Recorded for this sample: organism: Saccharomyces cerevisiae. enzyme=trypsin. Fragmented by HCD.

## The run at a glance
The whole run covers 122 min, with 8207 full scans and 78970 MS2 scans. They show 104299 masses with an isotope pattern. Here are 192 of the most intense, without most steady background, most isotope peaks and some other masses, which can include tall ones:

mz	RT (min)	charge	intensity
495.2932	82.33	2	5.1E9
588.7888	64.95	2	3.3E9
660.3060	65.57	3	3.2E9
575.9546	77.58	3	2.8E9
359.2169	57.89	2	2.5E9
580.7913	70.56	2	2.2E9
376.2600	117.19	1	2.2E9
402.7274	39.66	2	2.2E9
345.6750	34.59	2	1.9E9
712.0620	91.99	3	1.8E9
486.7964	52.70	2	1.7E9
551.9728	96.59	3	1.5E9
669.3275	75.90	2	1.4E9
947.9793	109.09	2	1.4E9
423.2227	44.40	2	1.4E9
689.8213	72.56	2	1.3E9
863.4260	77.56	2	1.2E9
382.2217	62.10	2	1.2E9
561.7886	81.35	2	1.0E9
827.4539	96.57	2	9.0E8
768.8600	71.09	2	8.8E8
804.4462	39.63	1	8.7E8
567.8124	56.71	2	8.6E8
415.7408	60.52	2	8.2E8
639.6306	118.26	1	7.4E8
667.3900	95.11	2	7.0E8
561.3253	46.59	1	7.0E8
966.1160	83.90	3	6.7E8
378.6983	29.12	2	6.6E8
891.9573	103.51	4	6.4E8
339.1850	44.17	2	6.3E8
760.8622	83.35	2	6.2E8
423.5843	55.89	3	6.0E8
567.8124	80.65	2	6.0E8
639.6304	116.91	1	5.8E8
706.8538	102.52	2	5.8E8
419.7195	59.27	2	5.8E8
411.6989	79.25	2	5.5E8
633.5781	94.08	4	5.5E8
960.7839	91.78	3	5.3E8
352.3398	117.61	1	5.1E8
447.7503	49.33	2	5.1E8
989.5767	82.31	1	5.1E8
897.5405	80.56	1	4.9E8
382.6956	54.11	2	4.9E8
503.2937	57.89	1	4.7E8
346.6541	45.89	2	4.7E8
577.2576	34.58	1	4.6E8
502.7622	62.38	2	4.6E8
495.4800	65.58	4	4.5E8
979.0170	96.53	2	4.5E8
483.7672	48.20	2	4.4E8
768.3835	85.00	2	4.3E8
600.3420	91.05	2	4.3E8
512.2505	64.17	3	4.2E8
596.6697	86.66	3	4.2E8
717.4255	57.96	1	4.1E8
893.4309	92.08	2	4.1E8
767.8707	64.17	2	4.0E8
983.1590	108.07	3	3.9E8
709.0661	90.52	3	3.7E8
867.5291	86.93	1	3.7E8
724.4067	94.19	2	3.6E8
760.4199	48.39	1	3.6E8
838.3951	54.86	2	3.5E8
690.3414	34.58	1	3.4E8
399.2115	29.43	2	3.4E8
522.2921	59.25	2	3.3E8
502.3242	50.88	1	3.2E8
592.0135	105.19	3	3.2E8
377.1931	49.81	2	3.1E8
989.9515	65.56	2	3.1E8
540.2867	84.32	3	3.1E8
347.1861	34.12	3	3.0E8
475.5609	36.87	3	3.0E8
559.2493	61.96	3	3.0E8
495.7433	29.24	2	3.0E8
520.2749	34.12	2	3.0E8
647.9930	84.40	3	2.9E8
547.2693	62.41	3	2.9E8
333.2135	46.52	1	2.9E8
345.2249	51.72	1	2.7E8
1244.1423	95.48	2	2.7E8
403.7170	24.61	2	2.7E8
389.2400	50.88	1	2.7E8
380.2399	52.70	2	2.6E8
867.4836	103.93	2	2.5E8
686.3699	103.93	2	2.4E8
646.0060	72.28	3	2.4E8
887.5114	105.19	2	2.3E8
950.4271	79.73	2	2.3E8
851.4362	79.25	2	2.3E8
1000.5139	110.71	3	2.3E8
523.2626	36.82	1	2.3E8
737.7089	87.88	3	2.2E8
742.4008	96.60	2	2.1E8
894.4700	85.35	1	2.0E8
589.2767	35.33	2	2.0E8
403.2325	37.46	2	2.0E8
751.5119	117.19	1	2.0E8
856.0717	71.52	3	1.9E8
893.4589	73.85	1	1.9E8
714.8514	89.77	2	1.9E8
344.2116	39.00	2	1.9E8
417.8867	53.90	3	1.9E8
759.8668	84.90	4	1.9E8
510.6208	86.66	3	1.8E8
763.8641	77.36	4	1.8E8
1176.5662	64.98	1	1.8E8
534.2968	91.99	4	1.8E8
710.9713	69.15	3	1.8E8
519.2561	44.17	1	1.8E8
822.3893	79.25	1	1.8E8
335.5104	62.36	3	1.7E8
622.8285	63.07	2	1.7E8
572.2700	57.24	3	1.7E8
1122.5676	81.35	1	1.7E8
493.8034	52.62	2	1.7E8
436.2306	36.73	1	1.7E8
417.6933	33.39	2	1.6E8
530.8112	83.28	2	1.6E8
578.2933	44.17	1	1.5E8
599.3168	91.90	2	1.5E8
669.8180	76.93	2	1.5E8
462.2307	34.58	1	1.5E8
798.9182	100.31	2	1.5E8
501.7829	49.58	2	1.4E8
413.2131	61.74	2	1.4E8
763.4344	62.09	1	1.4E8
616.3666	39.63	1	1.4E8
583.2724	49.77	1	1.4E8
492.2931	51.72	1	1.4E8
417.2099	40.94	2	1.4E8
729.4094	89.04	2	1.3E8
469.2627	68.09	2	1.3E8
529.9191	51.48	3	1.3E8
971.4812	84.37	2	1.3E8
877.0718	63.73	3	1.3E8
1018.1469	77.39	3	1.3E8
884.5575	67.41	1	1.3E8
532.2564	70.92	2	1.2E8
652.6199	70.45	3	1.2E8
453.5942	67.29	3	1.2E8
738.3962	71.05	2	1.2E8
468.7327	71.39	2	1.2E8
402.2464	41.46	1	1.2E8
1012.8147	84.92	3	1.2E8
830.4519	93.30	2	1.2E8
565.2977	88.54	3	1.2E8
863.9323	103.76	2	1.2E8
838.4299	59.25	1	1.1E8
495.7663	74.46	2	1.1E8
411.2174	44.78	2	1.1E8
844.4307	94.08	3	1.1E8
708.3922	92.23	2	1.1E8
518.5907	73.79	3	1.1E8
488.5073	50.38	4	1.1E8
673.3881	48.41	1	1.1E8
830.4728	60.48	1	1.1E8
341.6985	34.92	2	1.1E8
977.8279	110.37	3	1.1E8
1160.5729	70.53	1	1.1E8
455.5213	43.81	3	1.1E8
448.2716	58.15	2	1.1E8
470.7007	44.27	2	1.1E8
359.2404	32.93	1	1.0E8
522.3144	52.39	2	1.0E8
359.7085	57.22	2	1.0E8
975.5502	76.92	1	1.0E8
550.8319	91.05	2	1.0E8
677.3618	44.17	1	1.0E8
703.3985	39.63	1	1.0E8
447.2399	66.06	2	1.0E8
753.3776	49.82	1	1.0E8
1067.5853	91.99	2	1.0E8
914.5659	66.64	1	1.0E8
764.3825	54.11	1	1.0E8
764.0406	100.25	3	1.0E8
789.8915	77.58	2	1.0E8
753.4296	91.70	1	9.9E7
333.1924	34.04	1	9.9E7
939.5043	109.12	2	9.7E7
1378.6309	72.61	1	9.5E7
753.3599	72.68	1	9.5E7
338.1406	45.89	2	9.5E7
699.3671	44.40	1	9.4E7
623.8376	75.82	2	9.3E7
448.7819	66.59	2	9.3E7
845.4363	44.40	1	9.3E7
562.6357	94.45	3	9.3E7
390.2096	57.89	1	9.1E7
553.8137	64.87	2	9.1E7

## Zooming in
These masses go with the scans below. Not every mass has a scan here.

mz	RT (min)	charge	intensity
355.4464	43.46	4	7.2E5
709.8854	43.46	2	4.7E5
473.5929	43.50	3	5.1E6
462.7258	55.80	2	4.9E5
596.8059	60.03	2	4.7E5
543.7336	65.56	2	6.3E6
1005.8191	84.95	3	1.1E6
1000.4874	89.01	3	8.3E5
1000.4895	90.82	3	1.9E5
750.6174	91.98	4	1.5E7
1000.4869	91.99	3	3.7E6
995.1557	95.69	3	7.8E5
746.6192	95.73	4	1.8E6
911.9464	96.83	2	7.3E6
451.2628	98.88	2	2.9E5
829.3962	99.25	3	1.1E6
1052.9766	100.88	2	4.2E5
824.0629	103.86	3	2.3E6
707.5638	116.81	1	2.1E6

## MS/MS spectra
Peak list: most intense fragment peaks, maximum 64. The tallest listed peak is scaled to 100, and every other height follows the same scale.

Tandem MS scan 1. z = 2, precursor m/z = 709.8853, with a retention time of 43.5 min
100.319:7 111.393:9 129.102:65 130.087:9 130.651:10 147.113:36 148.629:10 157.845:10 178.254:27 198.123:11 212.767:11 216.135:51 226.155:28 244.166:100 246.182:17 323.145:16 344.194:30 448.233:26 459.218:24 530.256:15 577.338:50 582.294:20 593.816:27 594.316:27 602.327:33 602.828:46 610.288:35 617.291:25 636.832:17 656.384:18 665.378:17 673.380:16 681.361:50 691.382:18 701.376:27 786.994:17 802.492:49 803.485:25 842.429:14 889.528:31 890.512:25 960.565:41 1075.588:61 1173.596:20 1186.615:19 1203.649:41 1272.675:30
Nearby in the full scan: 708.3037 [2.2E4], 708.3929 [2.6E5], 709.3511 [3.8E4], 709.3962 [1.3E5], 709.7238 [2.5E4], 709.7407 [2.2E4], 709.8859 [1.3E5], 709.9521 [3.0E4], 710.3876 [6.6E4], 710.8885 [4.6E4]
Interpretation: SKQDASPKPYAVK
Reliability: secure, 99%
Ion assignments: 129.10 [y1-H2O] | 130.09 [y1-NH3] | 147.11 [y1] | 198.12 [b2-H2O] | 216.14 [b2] | 226.16 [internal PK] | 246.18 [y2] | 344.19 [b3] | 459.22 [b4] | 530.26 [b5] | 577.34 [y5] | 593.82 [y11-NH3++] | 594.32 [y11-NH3++ isotope] | 602.33 [y11++] | 602.83 [y11++ isotope] | 617.29 [b6] | 636.83 [b12++] | 656.38 [internal PKPYAV] | 701.38 [parent-NH3++] | 802.49 [y7] | 842.43 [b8] | 889.53 [y8] | 960.57 [y9] | 1075.59 [y10] | 1173.60 [b11] | 1186.62 [y11-NH3] | 1203.65 [y11] | 1272.68 [b12]

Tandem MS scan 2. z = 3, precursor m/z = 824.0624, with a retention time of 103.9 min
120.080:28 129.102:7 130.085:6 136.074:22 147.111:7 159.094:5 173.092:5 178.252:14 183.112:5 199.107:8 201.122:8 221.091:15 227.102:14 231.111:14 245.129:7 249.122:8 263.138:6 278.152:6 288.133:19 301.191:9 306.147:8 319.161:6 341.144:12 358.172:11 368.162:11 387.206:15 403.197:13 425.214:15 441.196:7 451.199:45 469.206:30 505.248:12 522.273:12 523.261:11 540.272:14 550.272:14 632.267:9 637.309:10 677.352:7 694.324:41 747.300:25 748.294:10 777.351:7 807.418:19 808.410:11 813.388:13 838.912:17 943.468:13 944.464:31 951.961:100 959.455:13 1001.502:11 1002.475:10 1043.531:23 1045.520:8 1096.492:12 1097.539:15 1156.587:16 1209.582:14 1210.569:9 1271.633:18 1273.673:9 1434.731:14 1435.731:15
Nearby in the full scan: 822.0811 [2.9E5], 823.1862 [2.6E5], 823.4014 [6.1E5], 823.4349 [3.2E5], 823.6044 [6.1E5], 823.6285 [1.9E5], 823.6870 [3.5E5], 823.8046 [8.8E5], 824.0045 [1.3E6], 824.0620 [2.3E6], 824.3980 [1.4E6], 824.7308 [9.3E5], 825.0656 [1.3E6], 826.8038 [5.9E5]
Interpretation: YGFTVPENQYDIVHLGPDFMK
Reliability: secure, 99%
Ion assignments: 120.08 [imm F] | 129.10 [y1-H2O] | 130.09 [y1-NH3] | 136.07 [imm Y] | 147.11 [y1] | 183.11 [internal TV-H2O] | 199.11 [internal PE-CO] | 201.12 [internal TV] | 221.09 [b2] | 227.10 [internal PE] | 231.11 [internal FT-H2O] | 249.12 [internal FT] | 278.15 [y2] | 288.13 [internal GFT-H2O] | 306.15 [internal GFT] | 319.16 [y5++] | 341.14 [internal PEN] | 368.16 [b3] | 425.21 [y3] | 451.20 [b4-H2O] | 469.21 [b4] | 522.27 [y9++] | 550.27 [b5-H2O] | 632.27 [internal PENQY] | 637.31 [y5] | 694.32 [y6] | 747.30 [internal PENQYD] | 807.42 [y7] | 838.91 [y14++] | 944.46 [y8] | 951.96 [y16++] | 1001.50 [y17++] | 1043.53 [y9] | 1271.63 [y11] | 1434.73 [y12] | 1435.73 [y12 isotope]

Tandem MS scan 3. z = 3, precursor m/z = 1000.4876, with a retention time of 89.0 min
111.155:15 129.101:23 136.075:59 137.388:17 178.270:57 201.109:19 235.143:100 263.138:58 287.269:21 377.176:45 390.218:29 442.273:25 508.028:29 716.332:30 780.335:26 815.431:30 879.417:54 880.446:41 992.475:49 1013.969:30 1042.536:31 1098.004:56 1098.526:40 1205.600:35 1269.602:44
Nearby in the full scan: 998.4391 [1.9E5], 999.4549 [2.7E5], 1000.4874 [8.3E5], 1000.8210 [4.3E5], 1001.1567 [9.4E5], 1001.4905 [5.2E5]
Interpretation: YVNAATGKPAPMISDDVYNIVM(ox)ENKDK
Reliability: uncertain, 60%
Lower-ranked matches: none of these (uncertain, 40%)
Ion assignments: 129.10 [y1-H2O] | 136.08 [imm Y] | 235.14 [a2] | 263.14 [b2] | 377.18 [b3] | 879.42 [y7] | 1013.97 [y17++] | 1042.54 [y9-CH4SO] | 1098.00 [y19++] | 1205.60 [y10-CH4SO] | 1269.60 [y10]

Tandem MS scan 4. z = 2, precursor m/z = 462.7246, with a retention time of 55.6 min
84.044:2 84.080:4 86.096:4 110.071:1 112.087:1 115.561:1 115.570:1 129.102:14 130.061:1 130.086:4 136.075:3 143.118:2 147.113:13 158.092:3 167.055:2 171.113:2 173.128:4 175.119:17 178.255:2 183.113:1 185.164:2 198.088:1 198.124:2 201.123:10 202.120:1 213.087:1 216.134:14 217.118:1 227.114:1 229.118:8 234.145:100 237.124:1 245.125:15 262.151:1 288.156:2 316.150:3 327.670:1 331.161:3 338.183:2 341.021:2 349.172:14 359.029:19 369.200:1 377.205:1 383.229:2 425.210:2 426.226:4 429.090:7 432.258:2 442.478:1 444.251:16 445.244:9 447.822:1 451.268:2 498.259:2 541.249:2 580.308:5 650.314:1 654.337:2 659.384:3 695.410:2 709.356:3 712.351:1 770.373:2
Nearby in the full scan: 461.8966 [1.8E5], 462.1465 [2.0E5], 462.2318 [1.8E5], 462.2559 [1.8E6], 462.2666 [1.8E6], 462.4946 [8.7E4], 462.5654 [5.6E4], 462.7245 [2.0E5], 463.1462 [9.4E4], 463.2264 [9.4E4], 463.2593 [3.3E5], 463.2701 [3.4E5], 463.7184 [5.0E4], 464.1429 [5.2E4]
Interpretation: GGTEEIYR
Reliability: probable, 90%
Ion assignments: 84.04 [imm E-H2O] | 86.10 [imm L/I] | 112.09 [imm R-NH3] | 136.08 [imm Y] | 158.09 [y1-NH3] | 175.12 [y1] | 198.09 [b3-H2O] | 338.18 [y2] | 425.21 [y7-H2O++] | 451.27 [y3] | 580.31 [y4] | 709.36 [y5]

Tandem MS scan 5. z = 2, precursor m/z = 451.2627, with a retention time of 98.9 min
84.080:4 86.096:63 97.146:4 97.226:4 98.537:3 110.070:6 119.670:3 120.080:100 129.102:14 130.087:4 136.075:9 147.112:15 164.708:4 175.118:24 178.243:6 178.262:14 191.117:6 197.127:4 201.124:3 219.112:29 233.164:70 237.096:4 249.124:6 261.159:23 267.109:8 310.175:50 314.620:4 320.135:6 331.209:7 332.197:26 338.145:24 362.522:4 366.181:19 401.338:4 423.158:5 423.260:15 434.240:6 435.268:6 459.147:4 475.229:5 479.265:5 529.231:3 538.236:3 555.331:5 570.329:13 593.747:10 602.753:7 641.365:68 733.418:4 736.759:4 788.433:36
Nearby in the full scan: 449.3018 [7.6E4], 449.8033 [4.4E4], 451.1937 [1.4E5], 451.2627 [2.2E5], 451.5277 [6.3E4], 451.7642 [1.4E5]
Interpretation: LFAFIYK
Reliability: secure, 99%
Ion assignments: 84.08 [imm K-NH3] | 86.10 [imm L/I] | 120.08 [imm F] | 129.10 [y1-H2O] | 130.09 [y1-NH3] | 136.08 [imm Y] | 147.11 [y1] | 191.12 [internal FA-CO] | 219.11 [internal FA] | 233.16 [a2] | 261.16 [b2] | 310.18 [y2] | 332.20 [b3] | 366.18 [internal FAF] | 423.26 [y3] | 479.27 [b4] | 570.33 [y4] | 641.37 [y5] | 788.43 [y6]

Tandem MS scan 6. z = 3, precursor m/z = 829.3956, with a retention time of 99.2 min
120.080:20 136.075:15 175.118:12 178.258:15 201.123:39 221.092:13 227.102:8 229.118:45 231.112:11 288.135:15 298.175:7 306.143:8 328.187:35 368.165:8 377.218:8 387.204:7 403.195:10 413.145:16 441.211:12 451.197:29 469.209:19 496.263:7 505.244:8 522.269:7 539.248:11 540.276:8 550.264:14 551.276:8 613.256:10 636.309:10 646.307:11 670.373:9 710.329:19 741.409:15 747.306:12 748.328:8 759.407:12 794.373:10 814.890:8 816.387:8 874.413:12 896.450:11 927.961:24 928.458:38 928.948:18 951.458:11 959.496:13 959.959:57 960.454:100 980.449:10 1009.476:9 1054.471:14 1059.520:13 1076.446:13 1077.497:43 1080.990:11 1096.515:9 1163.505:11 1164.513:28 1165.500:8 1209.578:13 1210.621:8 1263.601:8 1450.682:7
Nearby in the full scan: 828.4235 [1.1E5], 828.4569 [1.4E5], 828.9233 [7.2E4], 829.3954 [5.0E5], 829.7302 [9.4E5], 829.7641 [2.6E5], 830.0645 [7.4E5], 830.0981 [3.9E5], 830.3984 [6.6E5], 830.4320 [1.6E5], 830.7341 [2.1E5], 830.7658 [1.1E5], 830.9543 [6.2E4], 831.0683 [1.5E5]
Compared with scan 2, this peptide measures about 16.00 Da heavier. Recurring here: that scan's b2, b3 and b4. Shifted by that mass, divided by the ion's charge: scan 2's y3 to 441.21, y6 to 710.33, y8 to 960.45, y9 to 1059.52, y16++ to 959.96.
Interpretation: YGFTVPENQYDIVHLGPDFM(ox)K
Reliability: secure, 99%
Ion assignments: 120.08 [imm F] | 136.08 [imm Y] | 221.09 [b2] | 288.14 [internal GFT-H2O] | 298.18 [internal TVP] | 306.14 [internal GFT] | 328.19 [internal DIV] | 368.17 [b3] | 377.22 [y3-CH4SO] | 403.20 [y7-H2O++] | 441.21 [y3] | 451.20 [b4-H2O] | 469.21 [b4] | 550.26 [b5-H2O] | 710.33 [y6] | 759.41 [y7-CH4SO] | 794.37 [b7] | 927.96 [y16-CH4SO++] | 928.46 [y16-CH4SO++ isotope] | 951.46 [y16-NH3++] | 959.96 [y16++] | 960.45 [y8] | 1009.48 [y17++] | 1059.52 [y9] | 1450.68 [y12]

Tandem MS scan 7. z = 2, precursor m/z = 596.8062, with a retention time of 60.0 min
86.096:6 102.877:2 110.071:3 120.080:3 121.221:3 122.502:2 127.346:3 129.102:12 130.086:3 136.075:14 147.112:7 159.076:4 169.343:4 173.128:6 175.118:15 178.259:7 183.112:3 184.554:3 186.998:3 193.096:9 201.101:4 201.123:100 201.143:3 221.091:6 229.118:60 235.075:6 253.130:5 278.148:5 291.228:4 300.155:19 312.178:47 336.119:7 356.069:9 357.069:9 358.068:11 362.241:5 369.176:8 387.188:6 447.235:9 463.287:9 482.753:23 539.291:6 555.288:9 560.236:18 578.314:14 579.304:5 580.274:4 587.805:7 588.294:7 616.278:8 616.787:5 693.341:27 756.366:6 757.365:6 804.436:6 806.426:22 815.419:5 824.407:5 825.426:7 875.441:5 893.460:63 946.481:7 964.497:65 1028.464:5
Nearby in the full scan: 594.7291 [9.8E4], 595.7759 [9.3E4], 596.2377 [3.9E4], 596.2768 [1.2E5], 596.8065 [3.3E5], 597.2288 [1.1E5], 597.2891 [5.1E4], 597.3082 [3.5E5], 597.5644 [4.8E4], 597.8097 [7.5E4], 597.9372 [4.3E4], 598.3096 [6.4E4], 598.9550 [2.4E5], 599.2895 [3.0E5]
Interpretation: DLASLDDTSKK
Reliability: secure, 99%
Ion assignments: 86.10 [imm L/I] | 129.10 [y1-H2O] | 130.09 [y1-NH3] | 147.11 [y1] | 159.08 [internal AS] | 201.12 [a2] | 229.12 [b2] | 300.16 [b3] | 362.24 [y3] | 369.18 [b4-H2O] | 387.19 [b4] | 447.24 [y8++] | 463.29 [y4] | 482.75 [y9++] | 539.29 [y10++] | 578.31 [y5] | 587.81 [parent-H2O++] | 588.29 [parent-NH3++] | 693.34 [y6] | 806.43 [y7] | 875.44 [y8-H2O] | 893.46 [y8] | 946.48 [y9-H2O] | 964.50 [y9]

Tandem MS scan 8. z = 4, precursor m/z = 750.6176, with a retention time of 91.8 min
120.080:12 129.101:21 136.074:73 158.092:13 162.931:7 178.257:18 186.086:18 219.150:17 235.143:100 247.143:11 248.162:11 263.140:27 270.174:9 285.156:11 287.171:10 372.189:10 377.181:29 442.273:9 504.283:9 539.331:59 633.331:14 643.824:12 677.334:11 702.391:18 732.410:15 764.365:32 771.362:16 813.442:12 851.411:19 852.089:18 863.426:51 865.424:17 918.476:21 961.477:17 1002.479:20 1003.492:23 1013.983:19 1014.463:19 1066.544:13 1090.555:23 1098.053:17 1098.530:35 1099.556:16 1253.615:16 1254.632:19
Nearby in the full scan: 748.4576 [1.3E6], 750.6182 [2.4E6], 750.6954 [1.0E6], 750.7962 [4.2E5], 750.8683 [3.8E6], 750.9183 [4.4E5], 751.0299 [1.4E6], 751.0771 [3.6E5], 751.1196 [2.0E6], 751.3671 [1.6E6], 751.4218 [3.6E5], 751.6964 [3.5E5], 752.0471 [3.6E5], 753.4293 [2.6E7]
Interpretation: YVNAATGKPAPM(ox)ISDDVYNIVMENKDK
Reliability: probable, 90%
Ion assignments: 129.10 [y1-H2O] | 136.07 [imm Y] | 158.09 [internal NA-CO] | 186.09 [internal NA] | 235.14 [a2] | 263.14 [b2] | 285.16 [internal VNA] | 287.17 [internal TGK] | 372.19 [internal ENK] | 377.18 [b3] | 504.28 [y4] | 633.33 [y5] | 677.33 [b7] | 764.37 [y6] | 851.41 [y23+++] | 863.43 [y7] | 865.42 [b17-NH3++] | 1013.98 [y17++] | 1090.56 [y9] | 1253.62 [y10]

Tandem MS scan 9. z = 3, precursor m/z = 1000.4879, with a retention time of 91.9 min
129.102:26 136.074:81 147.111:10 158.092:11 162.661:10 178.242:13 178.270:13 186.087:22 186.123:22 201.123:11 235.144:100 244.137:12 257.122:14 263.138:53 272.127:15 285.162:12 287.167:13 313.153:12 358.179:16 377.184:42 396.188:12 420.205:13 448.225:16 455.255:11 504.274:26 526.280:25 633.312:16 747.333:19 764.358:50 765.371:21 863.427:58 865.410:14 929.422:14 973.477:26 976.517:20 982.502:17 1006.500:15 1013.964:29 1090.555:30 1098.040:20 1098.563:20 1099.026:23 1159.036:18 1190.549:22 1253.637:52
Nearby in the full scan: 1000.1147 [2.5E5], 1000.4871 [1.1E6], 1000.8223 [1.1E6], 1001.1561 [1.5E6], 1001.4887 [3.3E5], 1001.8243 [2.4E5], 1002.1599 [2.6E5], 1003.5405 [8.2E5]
Same neutral mass as scan 8, at another charge and at about the same time. The peaks in common include that scan's b2, b3, y4, y6, y7, y9, y10 and y17++.
Interpretation: YVNAATGKPAPM(ox)ISDDVYNIVMENKDK
Reliability: secure, 99%
Ion assignments: 129.10 [y1-H2O] | 136.07 [imm Y] | 147.11 [y1] | 158.09 [internal NA-CO] | 186.09 [internal NA] | 186.12 [internal GK] | 201.12 [internal IS] | 235.14 [a2] | 257.12 [internal NAA] | 263.14 [b2] | 358.18 [internal PM(ox)I] | 377.18 [b3] | 448.23 [b4] | 504.27 [y4] | 633.31 [y5] | 747.33 [y6-NH3] | 764.36 [y6] | 863.43 [y7] | 865.41 [b17-NH3++] | 976.52 [y8] | 1013.96 [y17++] | 1090.56 [y9] | 1098.04 [y19++] | 1253.64 [y10]

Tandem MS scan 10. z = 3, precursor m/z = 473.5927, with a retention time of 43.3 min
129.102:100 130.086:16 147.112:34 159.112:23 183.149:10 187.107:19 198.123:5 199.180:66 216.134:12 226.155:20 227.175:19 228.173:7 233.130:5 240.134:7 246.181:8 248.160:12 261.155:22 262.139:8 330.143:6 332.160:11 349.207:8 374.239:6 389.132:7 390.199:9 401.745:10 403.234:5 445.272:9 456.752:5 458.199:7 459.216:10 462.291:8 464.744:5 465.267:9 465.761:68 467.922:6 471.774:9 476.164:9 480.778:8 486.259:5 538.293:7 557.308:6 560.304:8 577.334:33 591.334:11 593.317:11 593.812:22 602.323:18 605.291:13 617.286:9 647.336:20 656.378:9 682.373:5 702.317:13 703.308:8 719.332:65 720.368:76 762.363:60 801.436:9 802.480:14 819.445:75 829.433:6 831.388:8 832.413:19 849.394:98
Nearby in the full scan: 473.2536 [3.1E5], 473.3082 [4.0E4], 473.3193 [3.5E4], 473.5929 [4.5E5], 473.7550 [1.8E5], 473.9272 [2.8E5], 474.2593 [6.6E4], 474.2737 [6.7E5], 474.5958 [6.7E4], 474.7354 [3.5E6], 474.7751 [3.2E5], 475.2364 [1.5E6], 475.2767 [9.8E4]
The same neutral mass as scan 1, in a different charge state and at about the same time. The peaks in common include scan 1's b2, b4, b6, y1, y2, y5, y7 and y11++.
Interpretation: SKQDASPKPYAVK
Reliability: secure, 99%
Ion assignments: 129.10 [y1-H2O] | 130.09 [y1-NH3] | 147.11 [y1] | 159.11 [y3++] | 198.12 [b2-H2O] | 216.13 [b2] | 246.18 [y2] | 332.16 [internal PYA] | 401.75 [y7++] | 459.22 [b4] | 471.77 [y9-H2O++] | 480.78 [y9++] | 538.29 [y10++] | 557.31 [internal PKPYA] | 560.30 [y5-NH3] | 577.33 [y5] | 593.32 [y11-H2O++] | 593.81 [y11-NH3++] | 602.32 [y11++] | 617.29 [b6] | 656.38 [internal PKPYAV] | 802.48 [y7]
Probably co-isolated: KVEELTTK, charge 2, m/z 474.27; its peaks: 248.16 [y2] | 349.21 [y3] | 462.29 [y4] | 486.26 [b4] | 591.33 [y5] | 801.44 [b7] | 819.45 [y7]

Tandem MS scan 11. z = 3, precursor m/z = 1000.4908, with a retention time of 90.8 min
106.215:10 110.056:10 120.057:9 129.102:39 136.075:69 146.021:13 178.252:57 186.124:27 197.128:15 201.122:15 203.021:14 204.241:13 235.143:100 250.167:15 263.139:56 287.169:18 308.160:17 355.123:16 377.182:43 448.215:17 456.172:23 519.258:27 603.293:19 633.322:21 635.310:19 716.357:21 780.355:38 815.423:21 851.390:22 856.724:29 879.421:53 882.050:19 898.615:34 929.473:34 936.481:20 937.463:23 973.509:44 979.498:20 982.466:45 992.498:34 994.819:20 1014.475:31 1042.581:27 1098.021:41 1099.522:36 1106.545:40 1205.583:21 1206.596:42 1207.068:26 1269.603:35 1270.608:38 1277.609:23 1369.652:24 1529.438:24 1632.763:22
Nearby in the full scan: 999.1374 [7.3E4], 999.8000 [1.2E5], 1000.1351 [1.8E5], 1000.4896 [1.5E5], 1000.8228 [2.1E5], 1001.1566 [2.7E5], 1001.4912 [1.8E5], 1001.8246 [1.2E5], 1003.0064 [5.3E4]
Same precursor as scan 9. A modification may sit on another residue here, which would move the fragments between the two sites. Recurring here: scan 9's b2, b3, b4, y5 and y19++.
Interpretation: YVNAATGKPAPMISDDVYNIVM(ox)ENKDK
Reliability: secure, 99%
Ion assignments: 129.10 [y1-H2O] | 136.08 [imm Y] | 186.12 [internal GK] | 201.12 [internal IS] | 235.14 [a2] | 263.14 [b2] | 287.17 [internal TGK] | 308.16 [y5-H2O++] | 377.18 [b3] | 448.22 [b4] | 519.26 [b5] | 633.32 [y5] | 635.31 [y10++] | 716.36 [y6-CH4SO] | 780.36 [y6] | 815.42 [y7-CH4SO] | 879.42 [y7] | 973.51 [b10] | 992.50 [y8] | 994.82 [parent-NH3+++] | 1098.02 [y19++] | 1106.55 [y9] | 1269.60 [y10] | 1270.61 [y10 isotope] | 1369.65 [b25++]

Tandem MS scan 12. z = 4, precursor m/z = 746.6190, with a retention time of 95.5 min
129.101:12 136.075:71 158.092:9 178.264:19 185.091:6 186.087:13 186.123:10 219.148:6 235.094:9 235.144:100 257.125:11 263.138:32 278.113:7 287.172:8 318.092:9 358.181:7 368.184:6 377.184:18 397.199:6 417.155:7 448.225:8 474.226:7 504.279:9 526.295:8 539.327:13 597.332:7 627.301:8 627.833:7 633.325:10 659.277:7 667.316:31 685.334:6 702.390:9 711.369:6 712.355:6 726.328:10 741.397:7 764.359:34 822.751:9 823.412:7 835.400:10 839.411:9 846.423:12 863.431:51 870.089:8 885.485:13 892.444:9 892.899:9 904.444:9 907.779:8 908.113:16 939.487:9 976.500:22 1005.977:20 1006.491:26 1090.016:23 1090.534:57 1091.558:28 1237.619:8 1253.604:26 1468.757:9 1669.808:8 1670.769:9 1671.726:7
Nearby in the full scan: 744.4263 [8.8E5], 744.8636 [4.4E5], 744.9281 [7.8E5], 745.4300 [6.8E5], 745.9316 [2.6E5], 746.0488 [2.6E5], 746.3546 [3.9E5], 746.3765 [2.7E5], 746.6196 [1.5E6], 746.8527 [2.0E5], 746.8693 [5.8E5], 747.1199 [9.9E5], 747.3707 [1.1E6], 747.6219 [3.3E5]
Compared with scan 8, this peptide measures about 15.99 Da lighter. Recurring here: scan 8's b2, b3, y4, y5, y6, y7 and y10. Moved by the same mass, divided by the ion's charge: scan 8's y17++ to 1005.98.
Interpretation: YVNAATGKPAPMISDDVYNIVMENKDK
Reliability: secure, 99%
Ion assignments: 129.10 [y1-H2O] | 136.08 [imm Y] | 158.09 [internal NA-CO] | 186.09 [internal NA] | 186.12 [internal GK] | 235.14 [a2] | 257.13 [internal NAA] | 263.14 [b2] | 278.11 [internal YN] | 287.17 [internal TGK] | 318.09 [internal SDD] | 377.18 [b3] | 448.23 [b4] | 504.28 [y4] | 633.33 [y5] | 764.36 [y6] | 835.40 [y14++] | 863.43 [y7] | 907.78 [y25+++] | 908.11 [b25+++] | 976.50 [y8] | 1005.98 [y17++] | 1090.02 [y19++] | 1253.60 [y10]

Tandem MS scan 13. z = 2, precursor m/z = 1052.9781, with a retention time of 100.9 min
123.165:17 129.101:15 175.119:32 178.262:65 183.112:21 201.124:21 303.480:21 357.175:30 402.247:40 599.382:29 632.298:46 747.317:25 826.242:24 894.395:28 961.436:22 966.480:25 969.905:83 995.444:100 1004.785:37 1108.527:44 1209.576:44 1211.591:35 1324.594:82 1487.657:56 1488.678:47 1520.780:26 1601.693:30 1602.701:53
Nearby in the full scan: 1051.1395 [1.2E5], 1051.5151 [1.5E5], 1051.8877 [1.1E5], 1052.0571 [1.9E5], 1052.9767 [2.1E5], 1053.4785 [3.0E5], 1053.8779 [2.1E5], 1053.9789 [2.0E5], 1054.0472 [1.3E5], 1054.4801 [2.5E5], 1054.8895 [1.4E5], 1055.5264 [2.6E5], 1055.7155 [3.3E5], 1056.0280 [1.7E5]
Interpretation: LDQFNYDTLTFDDDLNR
Reliability: secure, 99%
Ion assignments: 175.12 [y1] | 201.12 [a2] | 357.18 [b3] | 402.25 [y3] | 632.30 [y5] | 747.32 [y6] | 894.40 [y7] | 995.44 [y8] | 1108.53 [y9] | 1209.58 [y10] | 1324.59 [y11] | 1487.66 [y12] | 1601.69 [y13] | 1602.70 [y13 isotope]

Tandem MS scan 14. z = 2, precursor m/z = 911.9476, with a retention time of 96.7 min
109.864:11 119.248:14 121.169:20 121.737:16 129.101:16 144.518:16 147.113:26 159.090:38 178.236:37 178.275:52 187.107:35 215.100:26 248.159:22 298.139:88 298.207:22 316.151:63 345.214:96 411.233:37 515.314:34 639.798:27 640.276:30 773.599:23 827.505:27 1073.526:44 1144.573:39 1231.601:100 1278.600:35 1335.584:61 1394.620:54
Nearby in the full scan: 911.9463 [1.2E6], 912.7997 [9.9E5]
Interpretation: DVTLYSAWDEQGLPTK
Reliability: secure, 99%
Ion assignments: 129.10 [y1-H2O] | 147.11 [y1] | 159.09 [imm W] | 187.11 [a2] | 215.10 [b2] | 248.16 [y2] | 298.14 [b3-H2O] | 316.15 [b3] | 345.21 [y3] | 515.31 [y5] | 1073.53 [y9] | 1144.57 [y10] | 1231.60 [y11]

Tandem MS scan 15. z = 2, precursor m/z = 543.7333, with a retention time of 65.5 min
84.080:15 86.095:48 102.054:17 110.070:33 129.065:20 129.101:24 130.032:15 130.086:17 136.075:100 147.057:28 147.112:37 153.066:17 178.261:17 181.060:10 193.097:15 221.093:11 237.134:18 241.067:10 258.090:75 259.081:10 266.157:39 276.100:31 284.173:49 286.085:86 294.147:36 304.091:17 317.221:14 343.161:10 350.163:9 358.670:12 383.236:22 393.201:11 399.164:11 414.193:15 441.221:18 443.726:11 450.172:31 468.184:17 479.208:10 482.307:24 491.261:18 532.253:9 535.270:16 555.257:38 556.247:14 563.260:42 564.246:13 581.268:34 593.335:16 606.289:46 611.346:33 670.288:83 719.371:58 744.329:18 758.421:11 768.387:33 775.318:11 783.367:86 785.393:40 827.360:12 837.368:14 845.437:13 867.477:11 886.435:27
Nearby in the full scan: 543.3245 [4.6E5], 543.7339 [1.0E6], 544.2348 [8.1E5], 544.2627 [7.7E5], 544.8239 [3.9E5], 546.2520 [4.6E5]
Interpretation: EC[+71.0371]LDNFM[+15.9949]K
Reliability: probable, 90%
Ion assignments: 84.08 [imm K-NH3] | 86.10 [imm L/I] | 102.05 [a1] | 129.10 [y1-H2O] | 130.09 [y1-NH3] | 147.11 [y1] | 276.10 [a2] | 286.09 [b2-H2O] | 294.15 [y2] | 304.09 [b2] | 343.16 [internal LDN] | 399.16 [b3-H2O] | 441.22 [y3] | 479.21 [y7++] | 491.26 [y4-CH4SO] | 555.26 [y4] | 606.29 [y5-CH4SO] | 670.29 [y5] | 719.37 [y6-CH4SO] | 783.37 [y6]

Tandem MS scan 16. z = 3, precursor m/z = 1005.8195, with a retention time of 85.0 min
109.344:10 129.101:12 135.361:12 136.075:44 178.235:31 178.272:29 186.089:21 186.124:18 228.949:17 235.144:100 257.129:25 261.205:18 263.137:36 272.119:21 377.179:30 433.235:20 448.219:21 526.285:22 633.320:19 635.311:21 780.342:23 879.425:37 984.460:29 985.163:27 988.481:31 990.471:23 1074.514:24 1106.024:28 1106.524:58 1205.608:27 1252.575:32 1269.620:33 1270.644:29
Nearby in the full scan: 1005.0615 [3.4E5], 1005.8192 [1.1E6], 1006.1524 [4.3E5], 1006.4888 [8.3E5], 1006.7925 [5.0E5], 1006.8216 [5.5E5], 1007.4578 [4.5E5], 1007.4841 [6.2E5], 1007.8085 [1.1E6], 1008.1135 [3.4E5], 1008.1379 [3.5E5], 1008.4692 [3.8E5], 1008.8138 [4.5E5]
Relative to scan 11, this peptide measures about 15.99 Da heavier. The peaks in common include that scan's b2, b3, b4, y5, y6, y7, y10 and y10++. Shifted by that mass, divided by the ion's charge: scan 11's y19++ to 1106.02.
Interpretation: YVNAATGKPAPM(ox)ISDDVYNIVM(ox)ENKDK
Reliability: probable, 90%
Ion assignments: 129.10 [y1-H2O] | 136.08 [imm Y] | 186.09 [internal NA] | 186.12 [internal GK] | 235.14 [a2] | 263.14 [b2] | 377.18 [b3] | 448.22 [b4] | 633.32 [y5] | 635.31 [y10++] | 780.34 [y6] | 879.43 [y7] | 1106.02 [y19++] | 1106.52 [y19++ isotope] | 1205.61 [y10-CH4SO] | 1252.58 [y10-NH3] | 1269.62 [y10]

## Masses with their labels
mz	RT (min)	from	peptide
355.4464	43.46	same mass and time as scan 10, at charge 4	SKQDASPKPYAVK
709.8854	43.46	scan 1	SKQDASPKPYAVK
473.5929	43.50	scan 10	SKQDASPKPYAVK
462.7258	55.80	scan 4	GGTEEIYR
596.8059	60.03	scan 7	DLASLDDTSKK
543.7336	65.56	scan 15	EC[+71.0371]LDNFM[+15.9949]K
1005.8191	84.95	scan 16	YVNAATGKPAPM(ox)ISDDVYNIVM(ox)ENKDK
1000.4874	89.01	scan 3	YVNAATGKPAPMISDDVYNIVM(ox)ENKDK (uncertain)
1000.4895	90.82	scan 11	YVNAATGKPAPMISDDVYNIVM(ox)ENKDK
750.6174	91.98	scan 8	YVNAATGKPAPM(ox)ISDDVYNIVMENKDK
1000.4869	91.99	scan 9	YVNAATGKPAPM(ox)ISDDVYNIVMENKDK
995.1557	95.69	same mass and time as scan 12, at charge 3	YVNAATGKPAPMISDDVYNIVMENKDK
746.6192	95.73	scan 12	YVNAATGKPAPMISDDVYNIVMENKDK
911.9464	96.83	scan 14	DVTLYSAWDEQGLPTK
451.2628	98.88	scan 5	LFAFIYK
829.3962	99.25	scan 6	YGFTVPENQYDIVHLGPDFM(ox)K
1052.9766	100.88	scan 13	LDQFNYDTLTFDDDLNR
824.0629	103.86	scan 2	YGFTVPENQYDIVHLGPDFMK
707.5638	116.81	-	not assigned